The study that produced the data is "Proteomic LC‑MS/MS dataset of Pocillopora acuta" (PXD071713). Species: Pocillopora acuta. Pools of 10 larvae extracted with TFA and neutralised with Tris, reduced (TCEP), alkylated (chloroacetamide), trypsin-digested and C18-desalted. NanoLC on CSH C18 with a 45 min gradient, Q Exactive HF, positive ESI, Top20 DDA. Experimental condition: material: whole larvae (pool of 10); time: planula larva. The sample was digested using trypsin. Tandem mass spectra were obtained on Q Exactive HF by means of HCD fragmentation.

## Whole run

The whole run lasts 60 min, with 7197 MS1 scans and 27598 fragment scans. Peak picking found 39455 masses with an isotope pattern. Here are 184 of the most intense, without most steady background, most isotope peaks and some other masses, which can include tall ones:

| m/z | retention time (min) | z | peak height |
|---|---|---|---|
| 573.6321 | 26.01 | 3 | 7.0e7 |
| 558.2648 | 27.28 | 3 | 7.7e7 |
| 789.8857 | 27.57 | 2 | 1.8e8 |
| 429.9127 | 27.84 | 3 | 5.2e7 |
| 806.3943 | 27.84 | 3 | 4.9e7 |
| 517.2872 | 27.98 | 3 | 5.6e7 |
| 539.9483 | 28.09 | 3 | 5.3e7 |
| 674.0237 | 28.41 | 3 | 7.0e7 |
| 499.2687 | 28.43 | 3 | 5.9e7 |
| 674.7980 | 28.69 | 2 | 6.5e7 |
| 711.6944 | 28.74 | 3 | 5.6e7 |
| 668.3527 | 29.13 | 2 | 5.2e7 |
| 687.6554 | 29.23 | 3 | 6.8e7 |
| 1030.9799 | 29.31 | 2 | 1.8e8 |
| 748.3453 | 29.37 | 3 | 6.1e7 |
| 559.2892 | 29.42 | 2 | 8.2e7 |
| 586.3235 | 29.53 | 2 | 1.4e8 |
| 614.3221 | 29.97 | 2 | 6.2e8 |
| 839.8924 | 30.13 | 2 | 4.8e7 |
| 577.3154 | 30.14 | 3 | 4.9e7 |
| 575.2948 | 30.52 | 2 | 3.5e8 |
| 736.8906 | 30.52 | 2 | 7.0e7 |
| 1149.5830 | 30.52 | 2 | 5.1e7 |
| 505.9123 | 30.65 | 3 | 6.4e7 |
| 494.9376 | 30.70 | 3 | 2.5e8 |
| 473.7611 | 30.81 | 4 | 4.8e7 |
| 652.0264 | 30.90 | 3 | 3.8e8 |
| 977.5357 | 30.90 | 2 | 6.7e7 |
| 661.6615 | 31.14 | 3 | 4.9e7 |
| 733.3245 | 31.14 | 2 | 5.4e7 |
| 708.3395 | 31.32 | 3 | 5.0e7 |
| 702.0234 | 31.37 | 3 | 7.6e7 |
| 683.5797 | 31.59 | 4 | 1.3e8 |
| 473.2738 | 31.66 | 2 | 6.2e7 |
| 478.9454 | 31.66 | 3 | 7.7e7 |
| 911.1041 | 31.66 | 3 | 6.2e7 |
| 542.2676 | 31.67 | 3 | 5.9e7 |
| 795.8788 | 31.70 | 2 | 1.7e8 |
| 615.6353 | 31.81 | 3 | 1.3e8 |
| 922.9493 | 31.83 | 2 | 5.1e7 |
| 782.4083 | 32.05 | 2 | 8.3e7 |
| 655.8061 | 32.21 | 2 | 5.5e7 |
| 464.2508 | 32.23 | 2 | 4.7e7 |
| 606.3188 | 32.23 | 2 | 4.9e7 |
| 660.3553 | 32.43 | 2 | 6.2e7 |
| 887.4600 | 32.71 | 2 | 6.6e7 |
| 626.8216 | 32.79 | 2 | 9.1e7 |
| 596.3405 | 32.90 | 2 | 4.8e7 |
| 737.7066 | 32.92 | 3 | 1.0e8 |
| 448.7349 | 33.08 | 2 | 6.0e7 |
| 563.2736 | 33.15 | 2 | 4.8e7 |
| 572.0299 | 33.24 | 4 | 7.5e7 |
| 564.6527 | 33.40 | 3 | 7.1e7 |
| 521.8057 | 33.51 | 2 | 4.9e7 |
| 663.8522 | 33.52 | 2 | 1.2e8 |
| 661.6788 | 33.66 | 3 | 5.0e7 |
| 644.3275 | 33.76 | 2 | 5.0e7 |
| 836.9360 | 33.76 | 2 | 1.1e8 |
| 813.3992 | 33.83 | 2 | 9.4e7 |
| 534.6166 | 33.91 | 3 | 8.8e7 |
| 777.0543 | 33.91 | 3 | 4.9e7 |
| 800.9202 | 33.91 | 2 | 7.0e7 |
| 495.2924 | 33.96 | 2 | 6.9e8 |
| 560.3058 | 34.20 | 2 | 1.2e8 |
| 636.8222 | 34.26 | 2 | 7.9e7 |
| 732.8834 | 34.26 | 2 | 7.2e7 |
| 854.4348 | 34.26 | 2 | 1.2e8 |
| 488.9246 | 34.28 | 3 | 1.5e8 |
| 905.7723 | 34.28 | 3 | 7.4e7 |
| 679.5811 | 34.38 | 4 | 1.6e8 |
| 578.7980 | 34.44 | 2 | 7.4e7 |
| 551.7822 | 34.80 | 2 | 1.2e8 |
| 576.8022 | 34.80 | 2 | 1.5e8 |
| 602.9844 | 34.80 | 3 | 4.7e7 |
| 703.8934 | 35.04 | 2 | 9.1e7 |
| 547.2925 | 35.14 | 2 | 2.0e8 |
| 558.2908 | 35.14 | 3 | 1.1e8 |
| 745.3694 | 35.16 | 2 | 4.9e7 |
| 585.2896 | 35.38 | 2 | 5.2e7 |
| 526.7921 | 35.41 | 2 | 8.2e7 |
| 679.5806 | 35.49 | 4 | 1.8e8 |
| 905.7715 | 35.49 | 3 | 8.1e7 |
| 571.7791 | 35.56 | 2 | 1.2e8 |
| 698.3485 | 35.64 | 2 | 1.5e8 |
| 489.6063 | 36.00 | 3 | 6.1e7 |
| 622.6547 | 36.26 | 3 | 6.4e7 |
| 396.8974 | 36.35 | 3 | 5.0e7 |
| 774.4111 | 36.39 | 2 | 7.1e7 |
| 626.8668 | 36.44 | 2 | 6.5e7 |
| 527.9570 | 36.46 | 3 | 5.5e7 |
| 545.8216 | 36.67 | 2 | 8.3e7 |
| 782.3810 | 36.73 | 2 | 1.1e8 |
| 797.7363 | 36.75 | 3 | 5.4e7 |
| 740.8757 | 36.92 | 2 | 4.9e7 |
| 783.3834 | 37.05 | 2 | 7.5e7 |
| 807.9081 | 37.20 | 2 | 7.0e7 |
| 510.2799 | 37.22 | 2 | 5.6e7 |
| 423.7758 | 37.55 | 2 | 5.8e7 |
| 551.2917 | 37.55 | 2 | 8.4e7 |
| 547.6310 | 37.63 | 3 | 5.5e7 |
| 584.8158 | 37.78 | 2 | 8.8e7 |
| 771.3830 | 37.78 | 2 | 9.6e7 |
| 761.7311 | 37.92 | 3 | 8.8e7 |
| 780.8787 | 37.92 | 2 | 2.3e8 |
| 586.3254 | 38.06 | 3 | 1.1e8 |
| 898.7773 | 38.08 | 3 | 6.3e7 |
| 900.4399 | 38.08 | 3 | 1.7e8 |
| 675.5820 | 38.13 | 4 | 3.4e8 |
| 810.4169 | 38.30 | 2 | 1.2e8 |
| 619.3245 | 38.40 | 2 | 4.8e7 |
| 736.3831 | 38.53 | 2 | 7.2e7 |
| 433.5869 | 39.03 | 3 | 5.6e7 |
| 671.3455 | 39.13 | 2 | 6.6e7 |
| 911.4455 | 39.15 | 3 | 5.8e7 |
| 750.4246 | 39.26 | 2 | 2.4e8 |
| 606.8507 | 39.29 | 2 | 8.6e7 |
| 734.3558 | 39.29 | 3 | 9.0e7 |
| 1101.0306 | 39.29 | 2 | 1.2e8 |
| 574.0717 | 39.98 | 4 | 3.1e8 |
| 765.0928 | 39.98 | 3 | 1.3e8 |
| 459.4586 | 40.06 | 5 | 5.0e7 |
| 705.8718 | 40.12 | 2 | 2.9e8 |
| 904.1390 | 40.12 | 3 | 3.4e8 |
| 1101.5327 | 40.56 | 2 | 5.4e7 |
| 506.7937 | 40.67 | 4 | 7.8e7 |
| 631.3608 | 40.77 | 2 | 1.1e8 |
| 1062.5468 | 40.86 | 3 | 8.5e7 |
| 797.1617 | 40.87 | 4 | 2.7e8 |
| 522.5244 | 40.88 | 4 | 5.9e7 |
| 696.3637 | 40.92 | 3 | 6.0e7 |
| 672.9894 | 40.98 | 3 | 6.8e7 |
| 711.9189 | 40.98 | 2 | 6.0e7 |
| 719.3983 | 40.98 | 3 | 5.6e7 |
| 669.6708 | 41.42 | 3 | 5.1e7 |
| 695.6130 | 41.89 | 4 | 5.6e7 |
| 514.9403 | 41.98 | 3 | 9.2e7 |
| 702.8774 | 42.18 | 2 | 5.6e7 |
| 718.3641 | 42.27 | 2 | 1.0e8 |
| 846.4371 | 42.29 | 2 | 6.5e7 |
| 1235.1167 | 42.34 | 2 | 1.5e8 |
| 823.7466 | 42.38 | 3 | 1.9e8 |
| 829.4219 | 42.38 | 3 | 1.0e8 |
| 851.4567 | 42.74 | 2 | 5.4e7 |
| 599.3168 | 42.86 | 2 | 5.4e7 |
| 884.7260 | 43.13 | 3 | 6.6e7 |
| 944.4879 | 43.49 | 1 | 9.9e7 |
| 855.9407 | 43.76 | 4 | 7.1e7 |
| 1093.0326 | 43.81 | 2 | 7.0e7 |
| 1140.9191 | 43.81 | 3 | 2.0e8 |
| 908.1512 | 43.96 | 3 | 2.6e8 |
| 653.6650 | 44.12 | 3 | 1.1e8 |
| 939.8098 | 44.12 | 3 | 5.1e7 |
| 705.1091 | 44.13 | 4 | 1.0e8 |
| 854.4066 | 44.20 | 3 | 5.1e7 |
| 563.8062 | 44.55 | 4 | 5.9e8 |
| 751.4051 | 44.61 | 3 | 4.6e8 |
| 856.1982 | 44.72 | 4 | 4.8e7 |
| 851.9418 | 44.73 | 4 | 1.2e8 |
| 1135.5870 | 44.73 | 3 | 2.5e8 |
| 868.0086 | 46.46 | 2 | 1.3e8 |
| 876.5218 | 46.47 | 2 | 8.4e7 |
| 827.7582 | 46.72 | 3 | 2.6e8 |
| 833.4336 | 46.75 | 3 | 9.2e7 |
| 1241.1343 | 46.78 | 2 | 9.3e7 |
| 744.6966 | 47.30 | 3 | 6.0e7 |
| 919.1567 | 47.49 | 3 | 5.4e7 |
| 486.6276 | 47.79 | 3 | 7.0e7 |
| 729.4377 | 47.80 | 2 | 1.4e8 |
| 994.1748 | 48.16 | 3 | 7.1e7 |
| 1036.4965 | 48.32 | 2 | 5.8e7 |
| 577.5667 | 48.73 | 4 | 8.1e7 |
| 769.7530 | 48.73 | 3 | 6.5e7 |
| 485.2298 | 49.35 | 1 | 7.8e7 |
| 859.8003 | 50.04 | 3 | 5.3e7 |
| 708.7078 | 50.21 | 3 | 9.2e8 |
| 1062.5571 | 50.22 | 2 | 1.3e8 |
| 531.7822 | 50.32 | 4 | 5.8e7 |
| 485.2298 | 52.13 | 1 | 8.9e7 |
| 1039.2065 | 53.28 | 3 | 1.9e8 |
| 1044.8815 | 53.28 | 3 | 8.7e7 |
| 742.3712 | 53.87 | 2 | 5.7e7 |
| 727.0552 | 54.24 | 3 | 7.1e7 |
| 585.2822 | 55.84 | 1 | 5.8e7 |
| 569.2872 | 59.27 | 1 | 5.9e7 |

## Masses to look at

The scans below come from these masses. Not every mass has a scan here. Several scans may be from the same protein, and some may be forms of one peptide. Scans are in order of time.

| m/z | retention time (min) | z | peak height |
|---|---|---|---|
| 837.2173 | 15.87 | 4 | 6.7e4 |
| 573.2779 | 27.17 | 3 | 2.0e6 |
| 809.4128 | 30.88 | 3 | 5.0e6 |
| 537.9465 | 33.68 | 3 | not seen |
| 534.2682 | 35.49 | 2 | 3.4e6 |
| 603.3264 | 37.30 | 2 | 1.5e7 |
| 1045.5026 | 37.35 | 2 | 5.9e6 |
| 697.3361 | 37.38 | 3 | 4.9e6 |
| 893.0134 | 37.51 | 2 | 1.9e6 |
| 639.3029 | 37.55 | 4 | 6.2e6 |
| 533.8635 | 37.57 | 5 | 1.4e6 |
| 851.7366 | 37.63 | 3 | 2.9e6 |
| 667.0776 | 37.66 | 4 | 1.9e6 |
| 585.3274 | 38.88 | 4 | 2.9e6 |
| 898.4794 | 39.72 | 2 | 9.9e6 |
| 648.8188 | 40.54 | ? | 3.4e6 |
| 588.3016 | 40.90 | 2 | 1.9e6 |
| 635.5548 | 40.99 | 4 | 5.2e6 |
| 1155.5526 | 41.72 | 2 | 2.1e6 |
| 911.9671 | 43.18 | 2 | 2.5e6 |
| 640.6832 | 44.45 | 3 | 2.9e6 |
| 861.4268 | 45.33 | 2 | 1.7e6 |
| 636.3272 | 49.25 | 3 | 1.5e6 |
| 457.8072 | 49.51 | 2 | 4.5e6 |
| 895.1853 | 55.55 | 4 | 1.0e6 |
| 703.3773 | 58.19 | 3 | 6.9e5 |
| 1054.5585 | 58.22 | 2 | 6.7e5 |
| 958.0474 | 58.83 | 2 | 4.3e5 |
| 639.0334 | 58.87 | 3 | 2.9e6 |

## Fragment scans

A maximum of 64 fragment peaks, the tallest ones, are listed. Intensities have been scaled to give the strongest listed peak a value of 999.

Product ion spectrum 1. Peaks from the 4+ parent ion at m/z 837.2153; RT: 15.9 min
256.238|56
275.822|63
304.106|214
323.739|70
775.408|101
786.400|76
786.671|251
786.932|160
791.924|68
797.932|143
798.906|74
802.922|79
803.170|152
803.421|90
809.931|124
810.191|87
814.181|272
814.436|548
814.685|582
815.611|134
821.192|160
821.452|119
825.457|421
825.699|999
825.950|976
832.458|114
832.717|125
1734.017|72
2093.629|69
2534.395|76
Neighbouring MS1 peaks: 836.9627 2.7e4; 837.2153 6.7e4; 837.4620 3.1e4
Sequence: no peptide assigned

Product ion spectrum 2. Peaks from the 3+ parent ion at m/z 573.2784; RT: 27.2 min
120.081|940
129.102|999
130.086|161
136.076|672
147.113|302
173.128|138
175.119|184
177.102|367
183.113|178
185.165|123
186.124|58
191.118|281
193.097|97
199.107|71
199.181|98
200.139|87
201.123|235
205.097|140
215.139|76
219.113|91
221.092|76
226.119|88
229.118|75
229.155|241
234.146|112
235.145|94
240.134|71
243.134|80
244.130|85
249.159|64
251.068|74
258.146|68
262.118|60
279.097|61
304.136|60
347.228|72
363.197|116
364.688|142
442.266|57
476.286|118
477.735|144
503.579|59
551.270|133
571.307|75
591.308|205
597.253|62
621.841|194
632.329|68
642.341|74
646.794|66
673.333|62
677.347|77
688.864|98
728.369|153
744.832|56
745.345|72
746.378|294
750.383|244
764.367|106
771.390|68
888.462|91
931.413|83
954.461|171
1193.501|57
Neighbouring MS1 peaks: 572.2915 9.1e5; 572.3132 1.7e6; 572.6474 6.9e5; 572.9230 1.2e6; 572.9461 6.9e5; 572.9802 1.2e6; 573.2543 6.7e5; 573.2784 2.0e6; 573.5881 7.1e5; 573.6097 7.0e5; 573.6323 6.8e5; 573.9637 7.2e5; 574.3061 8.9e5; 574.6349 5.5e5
Sequence: (-17.03)-QVYDKFPEHDLTSR
Probability: 99%
Source protein: DEK-C domain-containing protein (pdam_00012735, A0A3M6TTF5, Pocillopora damicornis)
Explained peaks:
* 120.081 = immonium F
* 136.076 = immonium Y
* 175.119 = y1
* 183.113 = a2
* 193.097 = b2-H2O
* 363.197 = y3
* 364.688 = y6(2+)
* 476.286 = y4
* 477.735 = y8(2+)
* 551.270 = y9(2+)
* 591.308 = y5
* 728.369 = y6
* 745.345 = y12-H2O(2+)
* 764.367 = b6
* 954.461 = y8
Likely interfering peptide: KEALEAENQELLLSK (3+), giving y1 147.113, y2 234.146, b2 258.146, y3 347.228, b4 442.266, b5 571.307, b6 642.341, b7 771.390

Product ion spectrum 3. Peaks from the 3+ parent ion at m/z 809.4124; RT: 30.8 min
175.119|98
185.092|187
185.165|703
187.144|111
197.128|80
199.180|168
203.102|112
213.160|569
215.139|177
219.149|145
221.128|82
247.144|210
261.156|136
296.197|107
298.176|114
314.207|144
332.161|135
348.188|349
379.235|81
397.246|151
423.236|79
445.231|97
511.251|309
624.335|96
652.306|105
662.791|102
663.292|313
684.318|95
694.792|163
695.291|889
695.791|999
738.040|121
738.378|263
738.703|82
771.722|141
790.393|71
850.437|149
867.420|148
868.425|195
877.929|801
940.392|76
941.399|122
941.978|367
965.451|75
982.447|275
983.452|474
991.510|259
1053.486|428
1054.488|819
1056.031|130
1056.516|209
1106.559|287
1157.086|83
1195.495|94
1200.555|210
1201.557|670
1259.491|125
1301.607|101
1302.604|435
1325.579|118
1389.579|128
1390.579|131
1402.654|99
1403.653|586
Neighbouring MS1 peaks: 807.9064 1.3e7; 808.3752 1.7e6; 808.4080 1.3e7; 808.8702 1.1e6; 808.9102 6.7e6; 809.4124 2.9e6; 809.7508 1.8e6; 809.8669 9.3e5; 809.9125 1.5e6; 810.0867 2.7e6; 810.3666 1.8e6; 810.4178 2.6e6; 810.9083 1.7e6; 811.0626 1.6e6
Sequence: ITTEVKPFRPYEDFAGTVAER
Probability: 90%
Source protein: Uncharacterized protein (PMEA_00013149, A0AAU9WWQ8, Pocillopora meandrina)
Explained peaks:
* 175.119 = y1
* 187.144 = a2
* 197.128 = b2-H2O
* 215.139 = b2
* 298.176 = b3-H2O
* 445.231 = b4
* 738.040 = y19(3+)
* 738.378 = y19(3+) iso1
* 771.722 = y20(3+)
* 850.437 = y8
* 877.929 = y15(2+)
* 941.978 = y16(2+)
* 991.510 = y17(2+)
* 1056.031 = y18(2+)
* 1106.559 = y19(2+)
* 1157.086 = y20(2+)

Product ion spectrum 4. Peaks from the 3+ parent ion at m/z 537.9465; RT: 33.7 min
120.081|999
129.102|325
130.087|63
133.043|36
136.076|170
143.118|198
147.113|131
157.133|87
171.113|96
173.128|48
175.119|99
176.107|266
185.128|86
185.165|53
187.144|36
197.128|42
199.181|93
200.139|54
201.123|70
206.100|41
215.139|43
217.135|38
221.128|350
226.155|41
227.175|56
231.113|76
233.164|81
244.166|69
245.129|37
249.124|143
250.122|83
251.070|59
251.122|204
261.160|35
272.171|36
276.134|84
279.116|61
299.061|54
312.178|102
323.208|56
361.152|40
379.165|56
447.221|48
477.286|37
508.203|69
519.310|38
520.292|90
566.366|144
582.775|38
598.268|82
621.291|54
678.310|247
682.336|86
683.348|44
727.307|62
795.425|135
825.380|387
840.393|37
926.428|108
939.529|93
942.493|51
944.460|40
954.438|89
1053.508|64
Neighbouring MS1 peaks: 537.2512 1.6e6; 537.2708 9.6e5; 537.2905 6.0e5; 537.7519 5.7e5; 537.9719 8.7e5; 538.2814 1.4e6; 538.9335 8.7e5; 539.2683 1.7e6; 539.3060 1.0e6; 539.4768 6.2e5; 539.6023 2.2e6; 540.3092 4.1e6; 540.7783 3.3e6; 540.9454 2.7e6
Sequence: GIIFQVNLEGNDHR
Probability: 99%
Source protein: Uncharacterized protein (pdam_00000116, A0A3M6UYE5, Pocillopora damicornis)
Explained peaks:
* 120.081 = immonium F
* 143.118 = a2
* 171.113 = b2
* 175.119 = y1
* 312.178 = y2
* 582.775 = y10-NH3(2+)
* 598.268 = y5
* 727.307 = y6
* 840.393 = y7
* 954.438 = y8
* 1053.508 = y9

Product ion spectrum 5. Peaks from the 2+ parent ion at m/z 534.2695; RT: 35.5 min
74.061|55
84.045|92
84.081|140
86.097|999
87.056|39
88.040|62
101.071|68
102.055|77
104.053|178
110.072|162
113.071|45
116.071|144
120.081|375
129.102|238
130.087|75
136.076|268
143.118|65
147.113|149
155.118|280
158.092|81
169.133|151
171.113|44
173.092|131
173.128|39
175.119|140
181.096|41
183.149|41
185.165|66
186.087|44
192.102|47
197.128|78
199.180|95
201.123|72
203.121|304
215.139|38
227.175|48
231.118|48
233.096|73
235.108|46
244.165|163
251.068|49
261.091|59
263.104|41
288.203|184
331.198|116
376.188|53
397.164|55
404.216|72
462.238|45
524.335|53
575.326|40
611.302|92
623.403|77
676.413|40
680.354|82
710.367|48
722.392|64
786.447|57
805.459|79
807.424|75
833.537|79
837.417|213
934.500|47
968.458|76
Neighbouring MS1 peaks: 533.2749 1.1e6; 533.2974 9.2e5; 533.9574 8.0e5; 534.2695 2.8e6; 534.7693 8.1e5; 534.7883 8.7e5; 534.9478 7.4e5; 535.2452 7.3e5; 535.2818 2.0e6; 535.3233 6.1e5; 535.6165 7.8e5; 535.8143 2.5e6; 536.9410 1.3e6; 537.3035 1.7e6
Sequence: VMDFLMSPK
Probability: 99%
Source protein: DEK-C domain-containing protein (pdam_00012735, A0A3M6TTF5, Pocillopora damicornis)
Explained peaks:
* 84.081 = immonium K-NH3
* 86.097 = immonium L/I
* 88.040 = immonium D
* 104.053 = immonium M
* 120.081 = immonium F
* 129.102 = y1-H2O
* 130.087 = y1-NH3
* 147.113 = y1
* 203.121 = a2
* 231.118 = b2
* 235.108 = int DF-CO
* 244.165 = y2
* 263.104 = int DF
* 331.198 = y3
* 376.188 = int DFL
* 462.238 = y4
* 575.326 = y5
* 722.392 = y6
* 837.417 = y7
* 968.458 = y8
Likely interfering peptide: VC(+57.02)HLLGIPVTEFSK (3+), giving b3 397.164, y5 611.302, b6 680.354, y6 710.367, y7 807.424

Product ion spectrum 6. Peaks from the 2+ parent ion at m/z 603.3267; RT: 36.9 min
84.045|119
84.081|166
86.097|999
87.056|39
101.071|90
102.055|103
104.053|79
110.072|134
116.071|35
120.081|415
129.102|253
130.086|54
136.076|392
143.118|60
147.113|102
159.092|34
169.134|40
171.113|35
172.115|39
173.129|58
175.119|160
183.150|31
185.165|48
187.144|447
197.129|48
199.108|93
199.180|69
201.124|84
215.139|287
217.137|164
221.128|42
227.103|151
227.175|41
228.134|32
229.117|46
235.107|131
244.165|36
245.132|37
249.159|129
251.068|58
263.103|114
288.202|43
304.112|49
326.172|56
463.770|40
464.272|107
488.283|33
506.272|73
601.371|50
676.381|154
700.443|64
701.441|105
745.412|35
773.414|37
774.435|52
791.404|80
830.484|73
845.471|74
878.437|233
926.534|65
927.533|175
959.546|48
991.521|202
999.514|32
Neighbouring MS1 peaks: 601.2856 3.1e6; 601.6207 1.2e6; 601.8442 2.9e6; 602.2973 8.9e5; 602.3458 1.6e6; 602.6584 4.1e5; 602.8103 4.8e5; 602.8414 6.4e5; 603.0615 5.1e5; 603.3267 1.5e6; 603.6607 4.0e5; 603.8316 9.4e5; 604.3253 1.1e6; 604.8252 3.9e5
Sequence: TLLSDGIFSPR
Probability: 90%
Source protein: Uncharacterized protein (pdam_00000116, A0A3M6UYE5, Pocillopora damicornis)
Explained peaks:
* 86.097 = immonium L/I
* 120.081 = immonium F
* 143.118 = int GI-CO
* 171.113 = int GI
* 173.129 = int LS-CO
* 175.119 = y1
* 187.144 = a2
* 197.129 = b2-H2O
* 199.180 = int LL-CO
* 201.124 = int LS
* 215.139 = b2
* 227.175 = int LL
* 235.107 = int FS
* 506.272 = y4
* 676.381 = y6
* 791.404 = y7
* 878.437 = y8
* 991.521 = y9

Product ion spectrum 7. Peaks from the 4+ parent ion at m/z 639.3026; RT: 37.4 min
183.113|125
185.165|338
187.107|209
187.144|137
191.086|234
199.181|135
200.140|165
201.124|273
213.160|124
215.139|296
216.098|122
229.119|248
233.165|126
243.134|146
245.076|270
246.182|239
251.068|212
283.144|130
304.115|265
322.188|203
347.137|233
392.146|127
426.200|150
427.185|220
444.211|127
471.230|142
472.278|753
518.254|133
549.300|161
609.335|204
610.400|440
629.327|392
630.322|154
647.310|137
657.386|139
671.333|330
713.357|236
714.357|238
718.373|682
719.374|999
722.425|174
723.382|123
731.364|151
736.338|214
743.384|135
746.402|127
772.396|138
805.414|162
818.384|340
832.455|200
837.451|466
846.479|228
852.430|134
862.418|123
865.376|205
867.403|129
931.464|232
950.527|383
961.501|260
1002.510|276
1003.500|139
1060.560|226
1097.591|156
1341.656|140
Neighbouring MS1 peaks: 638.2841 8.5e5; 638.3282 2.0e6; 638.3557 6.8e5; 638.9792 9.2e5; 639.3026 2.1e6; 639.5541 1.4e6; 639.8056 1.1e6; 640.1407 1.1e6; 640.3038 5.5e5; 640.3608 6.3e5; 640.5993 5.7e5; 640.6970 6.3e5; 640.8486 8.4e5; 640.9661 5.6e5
Sequence: SMKPYEEM(+15.99)SIDEFLDLHPEVK as its M+1 isotope
Probability: 99%
Source protein: ATP synthase subunit d, mitochondrial (PMEA_00025873, A0AAU9W1Z4, Pocillopora meandrina)
Explained peaks:
* 191.086 = a2
* 246.182 = y2
* 392.146 = int DEF
* 472.278 = y4
* 549.300 = y9(2+)
* 609.335 = y5
* 671.333 = y11(2+)
* 719.374 = y12-NH3(2+)
* 722.425 = y6
* 736.338 = b6
* 837.451 = y7
* 865.376 = b7
* 950.527 = y8
* 1097.591 = y9
* 1341.656 = y11

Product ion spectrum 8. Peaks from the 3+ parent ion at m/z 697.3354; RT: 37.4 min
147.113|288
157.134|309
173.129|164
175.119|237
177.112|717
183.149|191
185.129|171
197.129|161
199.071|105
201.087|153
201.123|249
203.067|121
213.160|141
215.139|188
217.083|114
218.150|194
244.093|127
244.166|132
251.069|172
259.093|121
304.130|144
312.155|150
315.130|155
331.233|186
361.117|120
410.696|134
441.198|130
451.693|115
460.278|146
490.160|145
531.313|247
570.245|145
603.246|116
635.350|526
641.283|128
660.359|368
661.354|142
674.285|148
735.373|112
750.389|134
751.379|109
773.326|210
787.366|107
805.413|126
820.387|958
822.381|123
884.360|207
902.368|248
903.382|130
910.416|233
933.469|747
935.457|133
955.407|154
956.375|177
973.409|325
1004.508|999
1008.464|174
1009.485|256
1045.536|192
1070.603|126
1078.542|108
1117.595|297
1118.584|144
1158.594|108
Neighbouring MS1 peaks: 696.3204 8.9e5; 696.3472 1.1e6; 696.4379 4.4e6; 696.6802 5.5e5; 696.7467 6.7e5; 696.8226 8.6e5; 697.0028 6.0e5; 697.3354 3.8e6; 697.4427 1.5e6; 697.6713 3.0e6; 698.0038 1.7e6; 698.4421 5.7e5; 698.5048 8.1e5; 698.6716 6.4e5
Sequence: ESIEEANEAIALC(+57.02)EAELAK
Probability: 99%
Source protein: ATP synthase subunit d, mitochondrial (PMEA_00025873, A0AAU9W1Z4, Pocillopora meandrina)
Explained peaks:
* 147.113 = y1
* 157.134 = int AI-CO
* 185.129 = int AI
* 199.071 = b2-H2O
* 201.087 = int EA
* 201.123 = y2-NH3
* 217.083 = b2
* 218.150 = y2
* 244.093 = int NE
* 259.093 = int EE
* 312.155 = b3-H2O
* 315.130 = int EAN
* 331.233 = y3
* 361.117 = int C(+57.02)EA
* 410.696 = y7(2+)
* 441.198 = b4-H2O
* 460.278 = y4
* 490.160 = int C(+57.02)EAE
* 531.313 = y5
* 570.245 = b5-H2O
* 641.283 = b6-H2O
* 660.359 = y6
* 773.326 = b7
* 820.387 = y7
* 884.360 = b8-H2O
* 902.368 = b8
* 933.469 = y8
* 955.407 = b9-H2O
* 956.375 = b9-NH3
* 973.409 = b9
* 1004.508 = y9
* 1117.595 = y10

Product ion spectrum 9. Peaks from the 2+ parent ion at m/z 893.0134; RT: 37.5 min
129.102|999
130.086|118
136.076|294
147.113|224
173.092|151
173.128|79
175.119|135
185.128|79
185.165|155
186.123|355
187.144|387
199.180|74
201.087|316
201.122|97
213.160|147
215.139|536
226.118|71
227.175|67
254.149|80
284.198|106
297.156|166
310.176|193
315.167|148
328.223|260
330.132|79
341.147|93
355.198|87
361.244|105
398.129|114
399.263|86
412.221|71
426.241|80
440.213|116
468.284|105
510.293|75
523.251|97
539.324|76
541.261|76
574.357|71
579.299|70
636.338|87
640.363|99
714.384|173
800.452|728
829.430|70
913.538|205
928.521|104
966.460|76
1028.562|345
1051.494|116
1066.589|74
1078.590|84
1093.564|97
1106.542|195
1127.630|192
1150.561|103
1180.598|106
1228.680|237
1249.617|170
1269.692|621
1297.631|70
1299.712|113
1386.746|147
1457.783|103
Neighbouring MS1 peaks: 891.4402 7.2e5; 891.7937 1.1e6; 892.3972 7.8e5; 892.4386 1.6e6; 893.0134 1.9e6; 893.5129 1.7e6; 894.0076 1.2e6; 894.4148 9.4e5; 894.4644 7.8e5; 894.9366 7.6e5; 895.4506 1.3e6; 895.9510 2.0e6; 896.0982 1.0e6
Sequence: TILASATVDIPENVTIK
Probability: 90%
Source protein: Large ribosomal subunit protein uL6 (pdam_00012825, A0A3M6T7Y3, Pocillopora damicornis)
Explained peaks:
* 129.102 = y1-H2O
* 130.086 = y1-NH3
* 147.113 = y1
* 187.144 = a2
* 215.139 = b2
* 297.156 = int NVT-H2O
* 315.167 = int NVT
* 328.223 = b3
* 341.147 = int PEN
* 361.244 = y3
* 399.263 = b4
* 440.213 = int PENV
* 468.284 = b5-H2O
* 539.324 = b6-H2O
* 541.261 = int PENVT
* 574.357 = y5
* 640.363 = b7-H2O
* 800.452 = y7
* 913.538 = y8
* 1028.562 = y9
* 1127.630 = y10
* 1228.680 = y11
* 1299.712 = y12
* 1386.746 = y13
* 1457.783 = y14

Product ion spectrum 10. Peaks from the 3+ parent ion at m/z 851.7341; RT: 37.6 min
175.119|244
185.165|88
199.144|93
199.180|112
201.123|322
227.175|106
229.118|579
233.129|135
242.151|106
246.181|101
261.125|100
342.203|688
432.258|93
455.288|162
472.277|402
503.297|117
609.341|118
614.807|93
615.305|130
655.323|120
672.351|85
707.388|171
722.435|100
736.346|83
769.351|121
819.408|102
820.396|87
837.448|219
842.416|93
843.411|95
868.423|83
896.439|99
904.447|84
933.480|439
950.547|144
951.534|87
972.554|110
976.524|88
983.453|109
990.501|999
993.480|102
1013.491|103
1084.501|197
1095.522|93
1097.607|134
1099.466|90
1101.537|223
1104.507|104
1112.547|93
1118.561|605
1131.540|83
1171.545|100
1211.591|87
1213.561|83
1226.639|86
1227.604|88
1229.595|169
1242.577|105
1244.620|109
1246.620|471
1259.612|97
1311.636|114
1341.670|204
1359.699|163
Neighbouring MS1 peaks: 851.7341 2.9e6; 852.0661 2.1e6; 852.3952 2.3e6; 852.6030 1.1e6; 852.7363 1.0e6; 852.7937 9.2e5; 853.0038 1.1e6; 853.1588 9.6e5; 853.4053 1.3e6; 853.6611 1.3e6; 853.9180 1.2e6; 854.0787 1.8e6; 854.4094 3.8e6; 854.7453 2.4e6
Sequence: SMKPYEEM(+15.99)SIDEFLDLHPEVK
Probability: 85%
Could also be: SM(+15.99)KPYEEMSIDEFLDLHPEVK, probability 5%
Source protein: ATP synthase subunit d, mitochondrial (PMEA_00025873, A0AAU9W1Z4, Pocillopora meandrina)
Explained peaks, taking the likeliest candidate:
* 246.181 = y2
* 472.277 = y4
* 609.341 = y5
* 736.346 = b6
* 837.448 = y7
* 950.547 = y8
* 1095.522 = y18-NH3(2+)
* 1097.607 = y9
* 1226.639 = y10
* 1341.670 = y11
Likely interfering peptide: DILLQQGPEGFASAVR (2+), giving y1 175.119, b2 229.118, b3 342.203, y4 432.258, b4 455.288, y5 503.297, y7 707.388, y9 933.480, y10 990.501, y11 1118.561, y12 1246.620, y13 1359.699

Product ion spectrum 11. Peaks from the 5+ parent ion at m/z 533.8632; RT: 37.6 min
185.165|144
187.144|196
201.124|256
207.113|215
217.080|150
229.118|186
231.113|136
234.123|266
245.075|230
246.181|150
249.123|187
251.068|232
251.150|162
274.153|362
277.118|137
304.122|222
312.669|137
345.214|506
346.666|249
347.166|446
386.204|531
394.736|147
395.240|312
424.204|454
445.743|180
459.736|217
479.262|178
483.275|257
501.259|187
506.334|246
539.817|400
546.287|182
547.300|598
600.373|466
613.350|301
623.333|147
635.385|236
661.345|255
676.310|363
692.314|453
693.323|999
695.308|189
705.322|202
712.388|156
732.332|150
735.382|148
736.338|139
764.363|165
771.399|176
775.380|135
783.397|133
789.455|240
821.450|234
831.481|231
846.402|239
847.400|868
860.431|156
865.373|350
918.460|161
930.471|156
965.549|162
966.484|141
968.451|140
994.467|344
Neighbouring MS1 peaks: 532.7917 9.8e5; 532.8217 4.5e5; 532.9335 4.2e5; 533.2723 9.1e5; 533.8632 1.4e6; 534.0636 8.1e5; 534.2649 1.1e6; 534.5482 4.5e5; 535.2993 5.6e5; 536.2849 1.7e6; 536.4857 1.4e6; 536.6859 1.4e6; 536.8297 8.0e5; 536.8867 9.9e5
Sequence: SMKPYEEMSIDEFLDLHPEVKK
Probability: 90%
Source protein: ATP synthase subunit d, mitochondrial (PMEA_00025873, A0AAU9W1Z4, Pocillopora meandrina)
Explained peaks:
* 483.275 = y8(2+)
* 539.817 = y9(2+)
* 600.373 = y5
* 613.350 = y10(2+)
* 735.382 = y12(2+)
* 736.338 = b6
* 865.373 = b7
* 965.549 = y8

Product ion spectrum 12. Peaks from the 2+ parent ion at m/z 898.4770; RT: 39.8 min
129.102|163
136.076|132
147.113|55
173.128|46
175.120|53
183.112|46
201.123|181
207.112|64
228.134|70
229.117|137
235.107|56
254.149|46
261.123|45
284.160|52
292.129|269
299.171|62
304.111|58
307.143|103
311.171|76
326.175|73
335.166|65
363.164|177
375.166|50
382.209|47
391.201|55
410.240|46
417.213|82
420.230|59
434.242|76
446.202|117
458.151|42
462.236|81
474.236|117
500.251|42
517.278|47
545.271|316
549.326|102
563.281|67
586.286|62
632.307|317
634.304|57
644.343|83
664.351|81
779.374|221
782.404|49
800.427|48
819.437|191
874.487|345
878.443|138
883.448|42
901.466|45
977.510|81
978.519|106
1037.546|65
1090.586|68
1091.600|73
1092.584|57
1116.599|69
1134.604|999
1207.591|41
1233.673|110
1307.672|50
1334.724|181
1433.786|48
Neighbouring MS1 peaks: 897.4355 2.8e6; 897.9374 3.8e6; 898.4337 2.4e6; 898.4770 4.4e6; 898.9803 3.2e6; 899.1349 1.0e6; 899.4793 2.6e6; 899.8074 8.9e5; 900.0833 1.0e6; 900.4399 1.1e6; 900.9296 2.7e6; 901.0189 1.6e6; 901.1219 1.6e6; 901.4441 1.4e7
Sequence: AYGAVTVPYPIDTLTSK
Probability: 99%
Source protein: ATP synthase subunit d, mitochondrial (PMEA_00025873, A0AAU9W1Z4, Pocillopora meandrina)
Explained peaks:
* 129.102 = y1-H2O
* 136.076 = immonium Y
* 147.113 = y1
* 173.128 = int VT-CO
* 183.112 = int VT-H2O
* 201.123 = int VT
* 207.112 = a2
* 228.134 = int GAV
* 235.107 = b2
* 261.123 = int PY
* 292.129 = b3
* 363.164 = b4
* 434.242 = a5
* 462.236 = b5
* 545.271 = b6-H2O
* 549.326 = y5
* 563.281 = b6
* 586.286 = int PYPID
* 644.343 = b7-H2O
* 664.351 = y6
* 874.487 = y8
* 1037.546 = y9
* 1116.599 = y10-H2O
* 1134.604 = y10
* 1233.673 = y11
* 1334.724 = y12
* 1433.786 = y13
Likely interfering peptide: VESGDSELVVFPDLC(+57.02)K (2+), giving b2 229.117, y2 307.143, y3 420.230, y5 632.307, y6 779.374, y7 878.443, y8 977.510

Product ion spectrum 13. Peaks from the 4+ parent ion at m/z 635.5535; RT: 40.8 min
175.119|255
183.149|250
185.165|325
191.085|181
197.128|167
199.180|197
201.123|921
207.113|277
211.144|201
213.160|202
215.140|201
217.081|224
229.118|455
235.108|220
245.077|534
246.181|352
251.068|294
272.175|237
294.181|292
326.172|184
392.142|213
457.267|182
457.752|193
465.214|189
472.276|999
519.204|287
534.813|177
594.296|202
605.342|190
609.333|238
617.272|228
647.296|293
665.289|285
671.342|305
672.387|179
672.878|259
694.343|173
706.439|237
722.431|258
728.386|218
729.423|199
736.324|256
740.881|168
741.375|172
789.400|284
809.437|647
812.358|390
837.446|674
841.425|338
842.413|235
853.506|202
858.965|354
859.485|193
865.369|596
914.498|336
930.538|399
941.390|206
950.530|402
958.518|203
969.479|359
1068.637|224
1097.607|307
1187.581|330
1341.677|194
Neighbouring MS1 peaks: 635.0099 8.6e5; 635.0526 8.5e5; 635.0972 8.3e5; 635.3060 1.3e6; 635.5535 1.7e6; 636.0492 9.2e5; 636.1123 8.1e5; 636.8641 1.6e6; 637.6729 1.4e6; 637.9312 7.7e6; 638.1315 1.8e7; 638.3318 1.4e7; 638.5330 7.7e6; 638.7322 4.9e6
Sequence: SMKPYEEMSIDEFLDLHPEVK as its M+2 isotope
Probability: 99%
Source protein: ATP synthase subunit d, mitochondrial (PMEA_00025873, A0AAU9W1Z4, Pocillopora meandrina)
Explained peaks:
* 191.085 = a2
* 246.181 = y2
* 326.172 = int PEV
* 392.142 = int DEF
* 472.276 = y4
* 609.333 = y5
* 671.342 = y11(2+)
* 722.431 = y6
* 736.324 = b6
* 837.446 = y7
* 865.369 = b7
* 950.530 = y8
* 1097.607 = y9
* 1341.677 = y11

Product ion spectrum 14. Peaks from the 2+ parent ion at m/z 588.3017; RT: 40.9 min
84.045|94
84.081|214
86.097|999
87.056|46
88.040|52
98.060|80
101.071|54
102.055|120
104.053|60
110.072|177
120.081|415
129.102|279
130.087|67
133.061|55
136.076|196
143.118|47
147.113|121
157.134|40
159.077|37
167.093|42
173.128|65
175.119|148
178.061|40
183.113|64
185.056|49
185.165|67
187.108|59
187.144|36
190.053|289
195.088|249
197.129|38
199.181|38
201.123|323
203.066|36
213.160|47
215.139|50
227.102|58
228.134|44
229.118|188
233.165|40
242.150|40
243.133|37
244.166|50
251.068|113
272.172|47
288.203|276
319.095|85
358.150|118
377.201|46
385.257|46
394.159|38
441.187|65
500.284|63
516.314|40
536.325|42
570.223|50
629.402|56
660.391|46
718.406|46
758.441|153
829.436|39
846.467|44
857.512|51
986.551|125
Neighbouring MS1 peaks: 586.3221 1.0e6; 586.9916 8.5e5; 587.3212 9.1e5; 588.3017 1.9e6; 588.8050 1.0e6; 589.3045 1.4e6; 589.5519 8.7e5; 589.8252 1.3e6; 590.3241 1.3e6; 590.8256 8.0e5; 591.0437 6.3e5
Sequence: (+42.01)-M(+15.99)EVEILDIR
Probability: 99%
Source protein: very-long-chain enoyl-CoA reductase (pdam_00020525, A0A3M6TD16, Pocillopora damicornis)
Explained peaks:
* 84.045 = immonium E-H2O
* 86.097 = immonium L/I
* 88.040 = immonium D
* 102.055 = immonium E
* 104.053 = immonium M
* 175.119 = y1
* 190.053 = b1
* 288.203 = y2
* 319.095 = b2
* 516.314 = y4
* 629.402 = y5
* 758.441 = y6
* 857.512 = y7
* 986.551 = y8

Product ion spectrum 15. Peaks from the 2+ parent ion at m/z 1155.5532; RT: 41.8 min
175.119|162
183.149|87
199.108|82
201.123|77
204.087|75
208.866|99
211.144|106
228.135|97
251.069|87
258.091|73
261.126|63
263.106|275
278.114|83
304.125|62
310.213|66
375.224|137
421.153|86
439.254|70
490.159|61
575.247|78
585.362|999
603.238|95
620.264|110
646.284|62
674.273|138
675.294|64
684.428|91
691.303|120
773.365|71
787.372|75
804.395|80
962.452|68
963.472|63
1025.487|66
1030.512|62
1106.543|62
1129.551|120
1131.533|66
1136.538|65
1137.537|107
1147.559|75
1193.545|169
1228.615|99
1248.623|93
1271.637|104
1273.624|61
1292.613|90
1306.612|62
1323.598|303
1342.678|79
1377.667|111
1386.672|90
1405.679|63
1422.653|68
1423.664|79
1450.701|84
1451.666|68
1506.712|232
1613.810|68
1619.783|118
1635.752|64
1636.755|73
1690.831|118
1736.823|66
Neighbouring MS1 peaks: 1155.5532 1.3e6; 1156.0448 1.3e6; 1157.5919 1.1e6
Sequence: GGDYNLAIEEDC(+57.02)AFAVPIVEK
Probability: 90%
Source protein: cathepsin X (pdam_00019029, A0A3M6T7C2, Pocillopora damicornis)
Explained peaks:
* 310.213 = int VPI
* 375.224 = y3
* 439.254 = int PIVE
* 490.159 = b5-NH3
* 585.362 = y5
* 603.238 = b6-NH3
* 620.264 = b6
* 674.273 = b7-NH3
* 684.428 = y6
* 691.303 = b7
* 787.372 = b8-NH3
* 804.395 = b8
* 1248.623 = y11
* 1377.667 = y12
* 1506.712 = y13
* 1619.783 = y14
* 1690.831 = y15

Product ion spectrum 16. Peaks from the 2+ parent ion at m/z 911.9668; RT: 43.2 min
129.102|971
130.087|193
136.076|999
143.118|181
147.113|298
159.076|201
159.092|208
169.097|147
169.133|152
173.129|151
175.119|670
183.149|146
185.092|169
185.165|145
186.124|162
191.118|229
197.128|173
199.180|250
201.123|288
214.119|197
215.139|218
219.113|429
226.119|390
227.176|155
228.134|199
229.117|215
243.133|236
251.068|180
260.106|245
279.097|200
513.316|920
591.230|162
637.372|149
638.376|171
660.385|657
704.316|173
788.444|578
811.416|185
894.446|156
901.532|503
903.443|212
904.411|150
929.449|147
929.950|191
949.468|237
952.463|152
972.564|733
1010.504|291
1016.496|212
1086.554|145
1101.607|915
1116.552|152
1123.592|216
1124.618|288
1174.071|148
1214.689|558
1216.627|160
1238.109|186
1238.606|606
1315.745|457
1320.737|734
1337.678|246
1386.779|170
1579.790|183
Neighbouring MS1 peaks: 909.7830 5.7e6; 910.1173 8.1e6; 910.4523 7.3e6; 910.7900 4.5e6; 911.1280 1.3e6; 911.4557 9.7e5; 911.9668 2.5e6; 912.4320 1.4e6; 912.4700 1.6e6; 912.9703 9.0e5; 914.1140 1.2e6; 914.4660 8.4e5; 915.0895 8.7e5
Sequence: SAYDATLEALQFPQIR
Probability: 99%
Source protein: ATP-citrate synthase (pdam_00016812, A0A3M6TEK6, Pocillopora damicornis)
Explained peaks:
* 136.076 = immonium Y
* 159.076 = b2
* 175.119 = y1
* 197.128 = int TL-H2O
* 215.139 = int TL
* 226.119 = int PQ
* 243.133 = int LE
* 279.097 = int YD
* 513.316 = y4
* 660.385 = y5
* 788.444 = y6
* 901.532 = y7
* 904.411 = b9-H2O
* 972.564 = y8
* 1101.607 = y9
* 1214.689 = y10
* 1315.745 = y11
* 1386.779 = y12

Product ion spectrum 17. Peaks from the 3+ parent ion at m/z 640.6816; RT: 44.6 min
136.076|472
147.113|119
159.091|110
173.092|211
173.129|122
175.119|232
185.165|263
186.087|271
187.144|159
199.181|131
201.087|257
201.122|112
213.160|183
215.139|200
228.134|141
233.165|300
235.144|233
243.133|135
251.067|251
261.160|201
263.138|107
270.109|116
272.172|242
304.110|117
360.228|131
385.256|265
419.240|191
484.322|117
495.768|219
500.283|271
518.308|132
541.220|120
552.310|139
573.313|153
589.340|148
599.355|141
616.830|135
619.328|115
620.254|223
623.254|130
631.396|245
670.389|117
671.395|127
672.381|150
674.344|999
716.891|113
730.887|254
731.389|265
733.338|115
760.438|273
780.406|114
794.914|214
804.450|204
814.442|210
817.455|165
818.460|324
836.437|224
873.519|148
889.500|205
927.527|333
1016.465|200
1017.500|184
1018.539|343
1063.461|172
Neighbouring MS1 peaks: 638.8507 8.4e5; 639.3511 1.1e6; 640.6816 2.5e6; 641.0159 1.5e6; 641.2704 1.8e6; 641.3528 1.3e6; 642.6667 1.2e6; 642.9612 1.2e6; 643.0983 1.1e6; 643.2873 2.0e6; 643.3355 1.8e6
Sequence: SIRPVNHWIEDLQTLV
Probability: 99%
Source protein: Uncharacterized protein (PMEA_00013149, A0AAU9WWQ8, Pocillopora meandrina)
Explained peaks:
* 159.091 = immonium W
* 173.129 = a2
* 201.122 = b2
* 213.160 = y2-H2O
* 495.768 = b8(2+)
* 552.310 = b9(2+)
* 616.830 = b10(2+)
* 674.344 = b11(2+)
* 730.887 = b12(2+)
* 731.389 = b12(2+) iso1
* 794.914 = b13(2+)
* 804.450 = b7
* 836.437 = b14-H2O(2+)

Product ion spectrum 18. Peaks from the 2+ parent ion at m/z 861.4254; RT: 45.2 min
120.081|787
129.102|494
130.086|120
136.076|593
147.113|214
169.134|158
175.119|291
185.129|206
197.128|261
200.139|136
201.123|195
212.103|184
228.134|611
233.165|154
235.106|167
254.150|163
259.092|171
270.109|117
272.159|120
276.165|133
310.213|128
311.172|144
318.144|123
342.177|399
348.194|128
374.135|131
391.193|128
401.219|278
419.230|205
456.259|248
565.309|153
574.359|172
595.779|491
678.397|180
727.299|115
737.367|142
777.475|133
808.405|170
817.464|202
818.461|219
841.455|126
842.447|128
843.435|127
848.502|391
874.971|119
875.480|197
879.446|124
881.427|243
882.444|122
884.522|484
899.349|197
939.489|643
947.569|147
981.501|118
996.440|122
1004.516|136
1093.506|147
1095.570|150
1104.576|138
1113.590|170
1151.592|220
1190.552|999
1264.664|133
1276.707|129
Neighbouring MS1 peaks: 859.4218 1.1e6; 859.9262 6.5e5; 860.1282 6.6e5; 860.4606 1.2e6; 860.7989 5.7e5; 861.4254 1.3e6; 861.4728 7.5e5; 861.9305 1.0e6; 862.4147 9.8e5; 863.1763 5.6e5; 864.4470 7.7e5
Sequence: AISFIPPDGEFELMR
Probability: 90%
Source protein: MHD domain-containing protein (pdam_00011887, A0A3M6V092, Pocillopora damicornis)
Explained peaks:
* 120.081 = immonium F
* 175.119 = y1
* 185.129 = b2
* 254.150 = b3-H2O
* 270.109 = int PDG
* 272.159 = b3
* 348.194 = int ISF
* 401.219 = b4-H2O
* 419.230 = b4
* 595.779 = y10(2+)
* 841.455 = b8
* 881.427 = y7
* 996.440 = y8
* 1093.506 = y9
* 1190.552 = y10

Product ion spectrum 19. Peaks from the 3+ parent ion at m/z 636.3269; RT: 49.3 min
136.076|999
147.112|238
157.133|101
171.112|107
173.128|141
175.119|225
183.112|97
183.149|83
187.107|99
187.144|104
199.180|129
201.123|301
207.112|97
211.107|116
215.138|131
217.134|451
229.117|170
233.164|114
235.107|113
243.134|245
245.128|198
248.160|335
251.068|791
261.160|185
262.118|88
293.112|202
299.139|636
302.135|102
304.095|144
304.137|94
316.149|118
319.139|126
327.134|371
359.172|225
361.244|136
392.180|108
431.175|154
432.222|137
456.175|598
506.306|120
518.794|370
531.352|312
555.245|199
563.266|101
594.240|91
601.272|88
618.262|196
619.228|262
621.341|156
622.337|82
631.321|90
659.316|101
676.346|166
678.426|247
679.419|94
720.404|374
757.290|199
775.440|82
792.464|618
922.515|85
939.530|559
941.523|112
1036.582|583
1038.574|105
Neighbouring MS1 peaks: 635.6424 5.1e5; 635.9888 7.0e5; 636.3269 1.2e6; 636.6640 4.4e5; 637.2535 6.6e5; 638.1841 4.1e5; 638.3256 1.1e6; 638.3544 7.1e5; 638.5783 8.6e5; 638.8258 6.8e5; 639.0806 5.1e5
Sequence: no confident match

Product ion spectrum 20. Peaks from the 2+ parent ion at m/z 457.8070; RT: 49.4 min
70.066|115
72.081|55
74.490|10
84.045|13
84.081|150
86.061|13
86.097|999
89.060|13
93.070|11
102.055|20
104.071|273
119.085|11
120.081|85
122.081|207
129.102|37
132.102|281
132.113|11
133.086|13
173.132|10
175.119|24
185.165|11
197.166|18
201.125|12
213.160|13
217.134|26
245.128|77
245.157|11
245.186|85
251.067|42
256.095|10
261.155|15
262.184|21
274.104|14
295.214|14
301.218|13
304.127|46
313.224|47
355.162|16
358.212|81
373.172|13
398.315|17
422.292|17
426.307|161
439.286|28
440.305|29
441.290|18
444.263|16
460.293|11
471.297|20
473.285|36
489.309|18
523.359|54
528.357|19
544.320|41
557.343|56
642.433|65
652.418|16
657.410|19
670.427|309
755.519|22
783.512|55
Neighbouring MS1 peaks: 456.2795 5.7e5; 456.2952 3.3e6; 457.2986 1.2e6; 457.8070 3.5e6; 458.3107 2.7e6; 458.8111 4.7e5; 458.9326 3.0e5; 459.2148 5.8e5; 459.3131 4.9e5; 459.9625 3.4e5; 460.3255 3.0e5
Sequence: KAILPFLL
Probability: 99%
Source protein: very-long-chain enoyl-CoA reductase (pdam_00020525, A0A3M6TD16, Pocillopora damicornis)
Explained peaks:
* 70.066 = immonium P
* 84.081 = immonium K-NH3
* 86.097 = immonium L/I
* 120.081 = immonium F
* 132.102 = y1
* 217.134 = int PF-CO
* 245.128 = int PF
* 245.186 = y2
* 262.184 = b5(2+)
* 295.214 = b3-H2O
* 313.224 = b3
* 358.212 = int LPF
* 398.315 = a4
* 426.307 = b4
* 471.297 = y4-H2O
* 489.309 = y4
* 523.359 = b5
* 642.433 = a6
* 652.418 = b6-H2O
* 670.427 = b6
* 755.519 = a7
* 783.512 = b7

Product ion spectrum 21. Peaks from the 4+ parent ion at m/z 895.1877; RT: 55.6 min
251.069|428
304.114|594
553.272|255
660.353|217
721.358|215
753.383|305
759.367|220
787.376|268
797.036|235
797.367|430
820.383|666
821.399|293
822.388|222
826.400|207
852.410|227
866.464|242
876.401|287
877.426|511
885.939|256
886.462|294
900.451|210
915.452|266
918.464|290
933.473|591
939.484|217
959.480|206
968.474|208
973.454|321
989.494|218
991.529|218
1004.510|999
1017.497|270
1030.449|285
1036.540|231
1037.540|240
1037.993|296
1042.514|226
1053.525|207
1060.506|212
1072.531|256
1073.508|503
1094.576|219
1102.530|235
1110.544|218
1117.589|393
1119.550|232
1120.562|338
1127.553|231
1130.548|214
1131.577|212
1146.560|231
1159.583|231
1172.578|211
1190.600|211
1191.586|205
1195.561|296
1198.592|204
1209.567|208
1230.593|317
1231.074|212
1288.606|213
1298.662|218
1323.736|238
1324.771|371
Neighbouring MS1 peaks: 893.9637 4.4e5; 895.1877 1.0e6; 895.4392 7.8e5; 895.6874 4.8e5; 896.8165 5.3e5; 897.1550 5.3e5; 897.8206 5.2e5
Sequence: INEAEKEMETLAKESIEEANEAIALC(+57.02)EAELAK as its M+1 isotope
Probability: 70%
Could also be: INEAEKEMETLAKESIEEAN(+0.98)EAIALC(+57.02)EAELAK, probability 20%
Source protein: ATP synthase subunit d, mitochondrial (PMEA_00025873, A0AAU9W1Z4, Pocillopora meandrina)
Explained peaks, taking the likeliest candidate:
* 660.353 = y6
* 797.036 = b21(3+)
* 797.367 = b7-NH3
* 820.383 = y7
* 852.410 = b15(2+)
* 900.451 = b16-NH3(2+)
* 915.452 = y8-H2O
* 933.473 = y8
* 1004.510 = y9
* 1037.993 = b18(2+)
* 1073.508 = b19(2+)
* 1117.589 = y10
* 1130.548 = b20(2+)
* 1230.593 = b22(2+)
* 1288.606 = b11

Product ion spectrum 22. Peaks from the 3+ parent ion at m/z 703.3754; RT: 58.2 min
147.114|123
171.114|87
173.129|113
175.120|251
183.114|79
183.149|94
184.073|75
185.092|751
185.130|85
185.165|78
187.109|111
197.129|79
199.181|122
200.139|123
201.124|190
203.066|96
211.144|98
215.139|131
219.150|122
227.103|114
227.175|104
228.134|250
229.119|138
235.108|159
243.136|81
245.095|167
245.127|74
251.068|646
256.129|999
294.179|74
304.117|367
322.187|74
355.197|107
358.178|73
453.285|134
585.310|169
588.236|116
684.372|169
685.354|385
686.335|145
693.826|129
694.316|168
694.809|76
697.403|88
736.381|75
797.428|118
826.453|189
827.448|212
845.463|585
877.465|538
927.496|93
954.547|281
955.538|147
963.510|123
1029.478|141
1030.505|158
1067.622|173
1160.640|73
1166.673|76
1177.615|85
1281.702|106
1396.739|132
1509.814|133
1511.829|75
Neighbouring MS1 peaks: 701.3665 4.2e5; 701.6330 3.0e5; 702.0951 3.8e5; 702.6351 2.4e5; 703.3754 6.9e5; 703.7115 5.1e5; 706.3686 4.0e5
Sequence: (+42.01)-AAAVPM(+15.99)LDDVIKEYLVFR
Probability: 99%
Source protein: WD repeat-containing protein 91 (pdam_00011709, A0A3M6T7W5, Pocillopora damicornis)
Explained peaks:
* 175.120 = y1
* 185.092 = b2
* 228.134 = a3
* 256.129 = b3
* 322.187 = y2
* 355.197 = b4
* 358.178 = int PM(+15.99)L
* 588.236 = int PM(+15.99)LDD
* 697.403 = y5
* 826.453 = y6
* 845.463 = y14-CH4SO(2+)
* 877.465 = y14(2+)
* 954.547 = y7
* 1067.622 = y8
* 1166.673 = y9
* 1281.702 = y10
* 1396.739 = y11
* 1509.814 = y12

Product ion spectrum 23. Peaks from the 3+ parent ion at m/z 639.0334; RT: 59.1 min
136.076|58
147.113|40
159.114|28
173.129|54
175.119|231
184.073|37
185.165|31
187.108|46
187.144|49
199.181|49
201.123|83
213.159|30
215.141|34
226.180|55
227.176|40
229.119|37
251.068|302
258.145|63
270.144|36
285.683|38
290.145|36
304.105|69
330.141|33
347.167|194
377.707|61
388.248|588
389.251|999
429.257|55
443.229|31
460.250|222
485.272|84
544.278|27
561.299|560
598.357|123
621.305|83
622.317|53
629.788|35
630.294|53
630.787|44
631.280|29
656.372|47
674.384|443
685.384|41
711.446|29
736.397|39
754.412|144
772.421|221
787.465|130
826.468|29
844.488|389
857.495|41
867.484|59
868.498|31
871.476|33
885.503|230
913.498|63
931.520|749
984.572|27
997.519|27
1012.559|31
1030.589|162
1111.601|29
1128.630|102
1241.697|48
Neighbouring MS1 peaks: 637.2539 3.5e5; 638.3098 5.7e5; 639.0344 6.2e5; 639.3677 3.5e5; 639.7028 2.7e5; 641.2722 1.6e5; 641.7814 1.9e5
Sequence: AGKDLISSLVSGLLTIGDR
Probability: 99%
Source protein: ATP-citrate synthase (pdam_00016812, A0A3M6TEK6, Pocillopora damicornis)
Explained peaks:
* 159.114 = int VS-CO
* 173.129 = int IS-CO
* 175.119 = y1
* 185.165 = int LV-CO
* 187.108 = int VS
* 187.144 = int LT-CO
* 199.181 = int LI-CO
* 201.123 = int IS
* 213.159 = int LV
* 215.141 = int LT
* 227.176 = int LI
* 229.119 = int DL
* 258.145 = int SGL
* 290.145 = y2
* 330.141 = y3-NH3
* 347.167 = y3
* 377.707 = b8-H2O(2+)
* 443.229 = y4-NH3
* 460.250 = y4
* 485.272 = b5
* 561.299 = y5
* 598.357 = b6
* 656.372 = y6-H2O
* 674.384 = y6
* 685.384 = b7
* 754.412 = b8-H2O
* 772.421 = b8
* 787.465 = y7
* 844.488 = y8
* 885.503 = b9
* 931.520 = y9
* 984.572 = b10
* 1030.589 = y10
* 1111.601 = b12-NH3
* 1128.630 = b12

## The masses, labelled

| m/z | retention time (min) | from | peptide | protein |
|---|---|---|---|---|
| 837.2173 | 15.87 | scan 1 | unknown | - |
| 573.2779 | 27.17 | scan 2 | (-17.03)-QVYDKFPEHDLTSR | DEK-C domain-containing protein (A0A3M6TTF5) |
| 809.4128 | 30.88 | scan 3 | ITTEVKPFRPYEDFAGTVAER | Uncharacterized protein (A0AAU9WWQ8) |
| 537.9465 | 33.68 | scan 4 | GIIFQVNLEGNDHR | Uncharacterized protein (A0A3M6UYE5) |
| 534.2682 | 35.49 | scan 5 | VMDFLMSPK | DEK-C domain-containing protein (A0A3M6TTF5) |
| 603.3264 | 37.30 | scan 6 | TLLSDGIFSPR | Uncharacterized protein (A0A3M6UYE5) |
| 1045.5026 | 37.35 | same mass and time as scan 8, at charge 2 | ESIEEANEAIALC(+57.02)EAELAK | ATP synthase subunit d, mitochondrial (A0AAU9W1Z4) |
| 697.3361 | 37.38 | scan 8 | ESIEEANEAIALC(+57.02)EAELAK | ATP synthase subunit d, mitochondrial (A0AAU9W1Z4) |
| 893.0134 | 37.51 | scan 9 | TILASATVDIPENVTIK | Large ribosomal subunit protein uL6 (A0A3M6T7Y3) |
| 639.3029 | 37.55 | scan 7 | SMKPYEEM(+15.99)SIDEFLDLHPEVK as its M+1 isotope | ATP synthase subunit d, mitochondrial (A0AAU9W1Z4) |
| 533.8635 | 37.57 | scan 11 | SMKPYEEMSIDEFLDLHPEVKK | ATP synthase subunit d, mitochondrial (A0AAU9W1Z4) |
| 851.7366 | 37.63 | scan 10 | SMKPYEEM(+15.99)SIDEFLDLHPEVK (site uncertain) | ATP synthase subunit d, mitochondrial (A0AAU9W1Z4) |
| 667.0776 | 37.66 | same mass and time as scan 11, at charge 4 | SMKPYEEMSIDEFLDLHPEVKK | ATP synthase subunit d, mitochondrial (A0AAU9W1Z4) |
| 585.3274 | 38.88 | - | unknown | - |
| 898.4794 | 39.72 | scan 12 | AYGAVTVPYPIDTLTSK | ATP synthase subunit d, mitochondrial (A0AAU9W1Z4) |
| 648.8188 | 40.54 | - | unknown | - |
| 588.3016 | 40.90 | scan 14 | (+42.01)-M(+15.99)EVEILDIR | very-long-chain enoyl-CoA reductase (A0A3M6TD16) |
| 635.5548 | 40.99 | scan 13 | SMKPYEEMSIDEFLDLHPEVK as its M+2 isotope | ATP synthase subunit d, mitochondrial (A0AAU9W1Z4) |
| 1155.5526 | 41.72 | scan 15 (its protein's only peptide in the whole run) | GGDYNLAIEEDC(+57.02)AFAVPIVEK | cathepsin X (A0A3M6T7C2) (rests on one peptide) |
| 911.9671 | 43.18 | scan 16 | SAYDATLEALQFPQIR | ATP-citrate synthase (A0A3M6TEK6) |
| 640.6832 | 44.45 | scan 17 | SIRPVNHWIEDLQTLV | Uncharacterized protein (A0AAU9WWQ8) |
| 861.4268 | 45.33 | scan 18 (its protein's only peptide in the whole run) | AISFIPPDGEFELMR | MHD domain-containing protein (A0A3M6V092) (rests on one peptide) |
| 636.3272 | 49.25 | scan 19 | unknown | - |
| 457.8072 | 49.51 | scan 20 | KAILPFLL | very-long-chain enoyl-CoA reductase (A0A3M6TD16) |
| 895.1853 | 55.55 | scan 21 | INEAEKEMETLAKESIEEANEAIALC(+57.02)EAELAK as its M+1 isotope (uncertain) | ATP synthase subunit d, mitochondrial (A0AAU9W1Z4) |
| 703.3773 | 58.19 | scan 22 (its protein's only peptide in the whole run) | (+42.01)-AAAVPM(+15.99)LDDVIKEYLVFR | WD repeat-containing protein 91 (A0A3M6T7W5) (rests on one peptide) |
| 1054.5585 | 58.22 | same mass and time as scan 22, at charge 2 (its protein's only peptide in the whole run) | (+42.01)-AAAVPM(+15.99)LDDVIKEYLVFR | WD repeat-containing protein 91 (A0A3M6T7W5) (rests on one peptide) |
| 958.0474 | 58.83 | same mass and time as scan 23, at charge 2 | AGKDLISSLVSGLLTIGDR | ATP-citrate synthase (A0A3M6TEK6) |
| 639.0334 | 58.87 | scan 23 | AGKDLISSLVSGLLTIGDR | ATP-citrate synthase (A0A3M6TEK6) |

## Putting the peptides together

- Scans 2 and 5: 2 peptides of DEK-C domain-containing protein (pdam_00012735, A0A3M6TTF5, Pocillopora damicornis). These scans cover residues 203-211 and 416-429 of its 442 residues.
- Scans 3 and 17: 2 peptides of Uncharacterized protein (PMEA_00013149, A0AAU9WWQ8, Pocillopora meandrina). These scans cover residues 85-105 and 209-224 of its 224 residues.
- Scans 4 and 6: 2 peptides of Uncharacterized protein (pdam_00000116, A0A3M6UYE5, Pocillopora damicornis). These scans cover residues 738-751 and 2643-2653 of its 4171 residues.
- Scans 7, 8, 10, 11, 12, 13 and 21: 5 peptides of ATP synthase subunit d, mitochondrial (PMEA_00025873, A0AAU9W1Z4, Pocillopora meandrina). These scans cover residues 73-121 and 124-145 of its 161 residues.
- Scans 14 and 20: 2 peptides of very-long-chain enoyl-CoA reductase (pdam_00020525, A0A3M6TD16, Pocillopora damicornis). These scans cover residues 1-9 and 297-304 of its 304 residues.
- Scans 16 and 23: 2 peptides of ATP-citrate synthase (pdam_00016812, A0A3M6TEK6, Pocillopora damicornis). These scans cover residues 569-584 and 908-926 of its 1100 residues.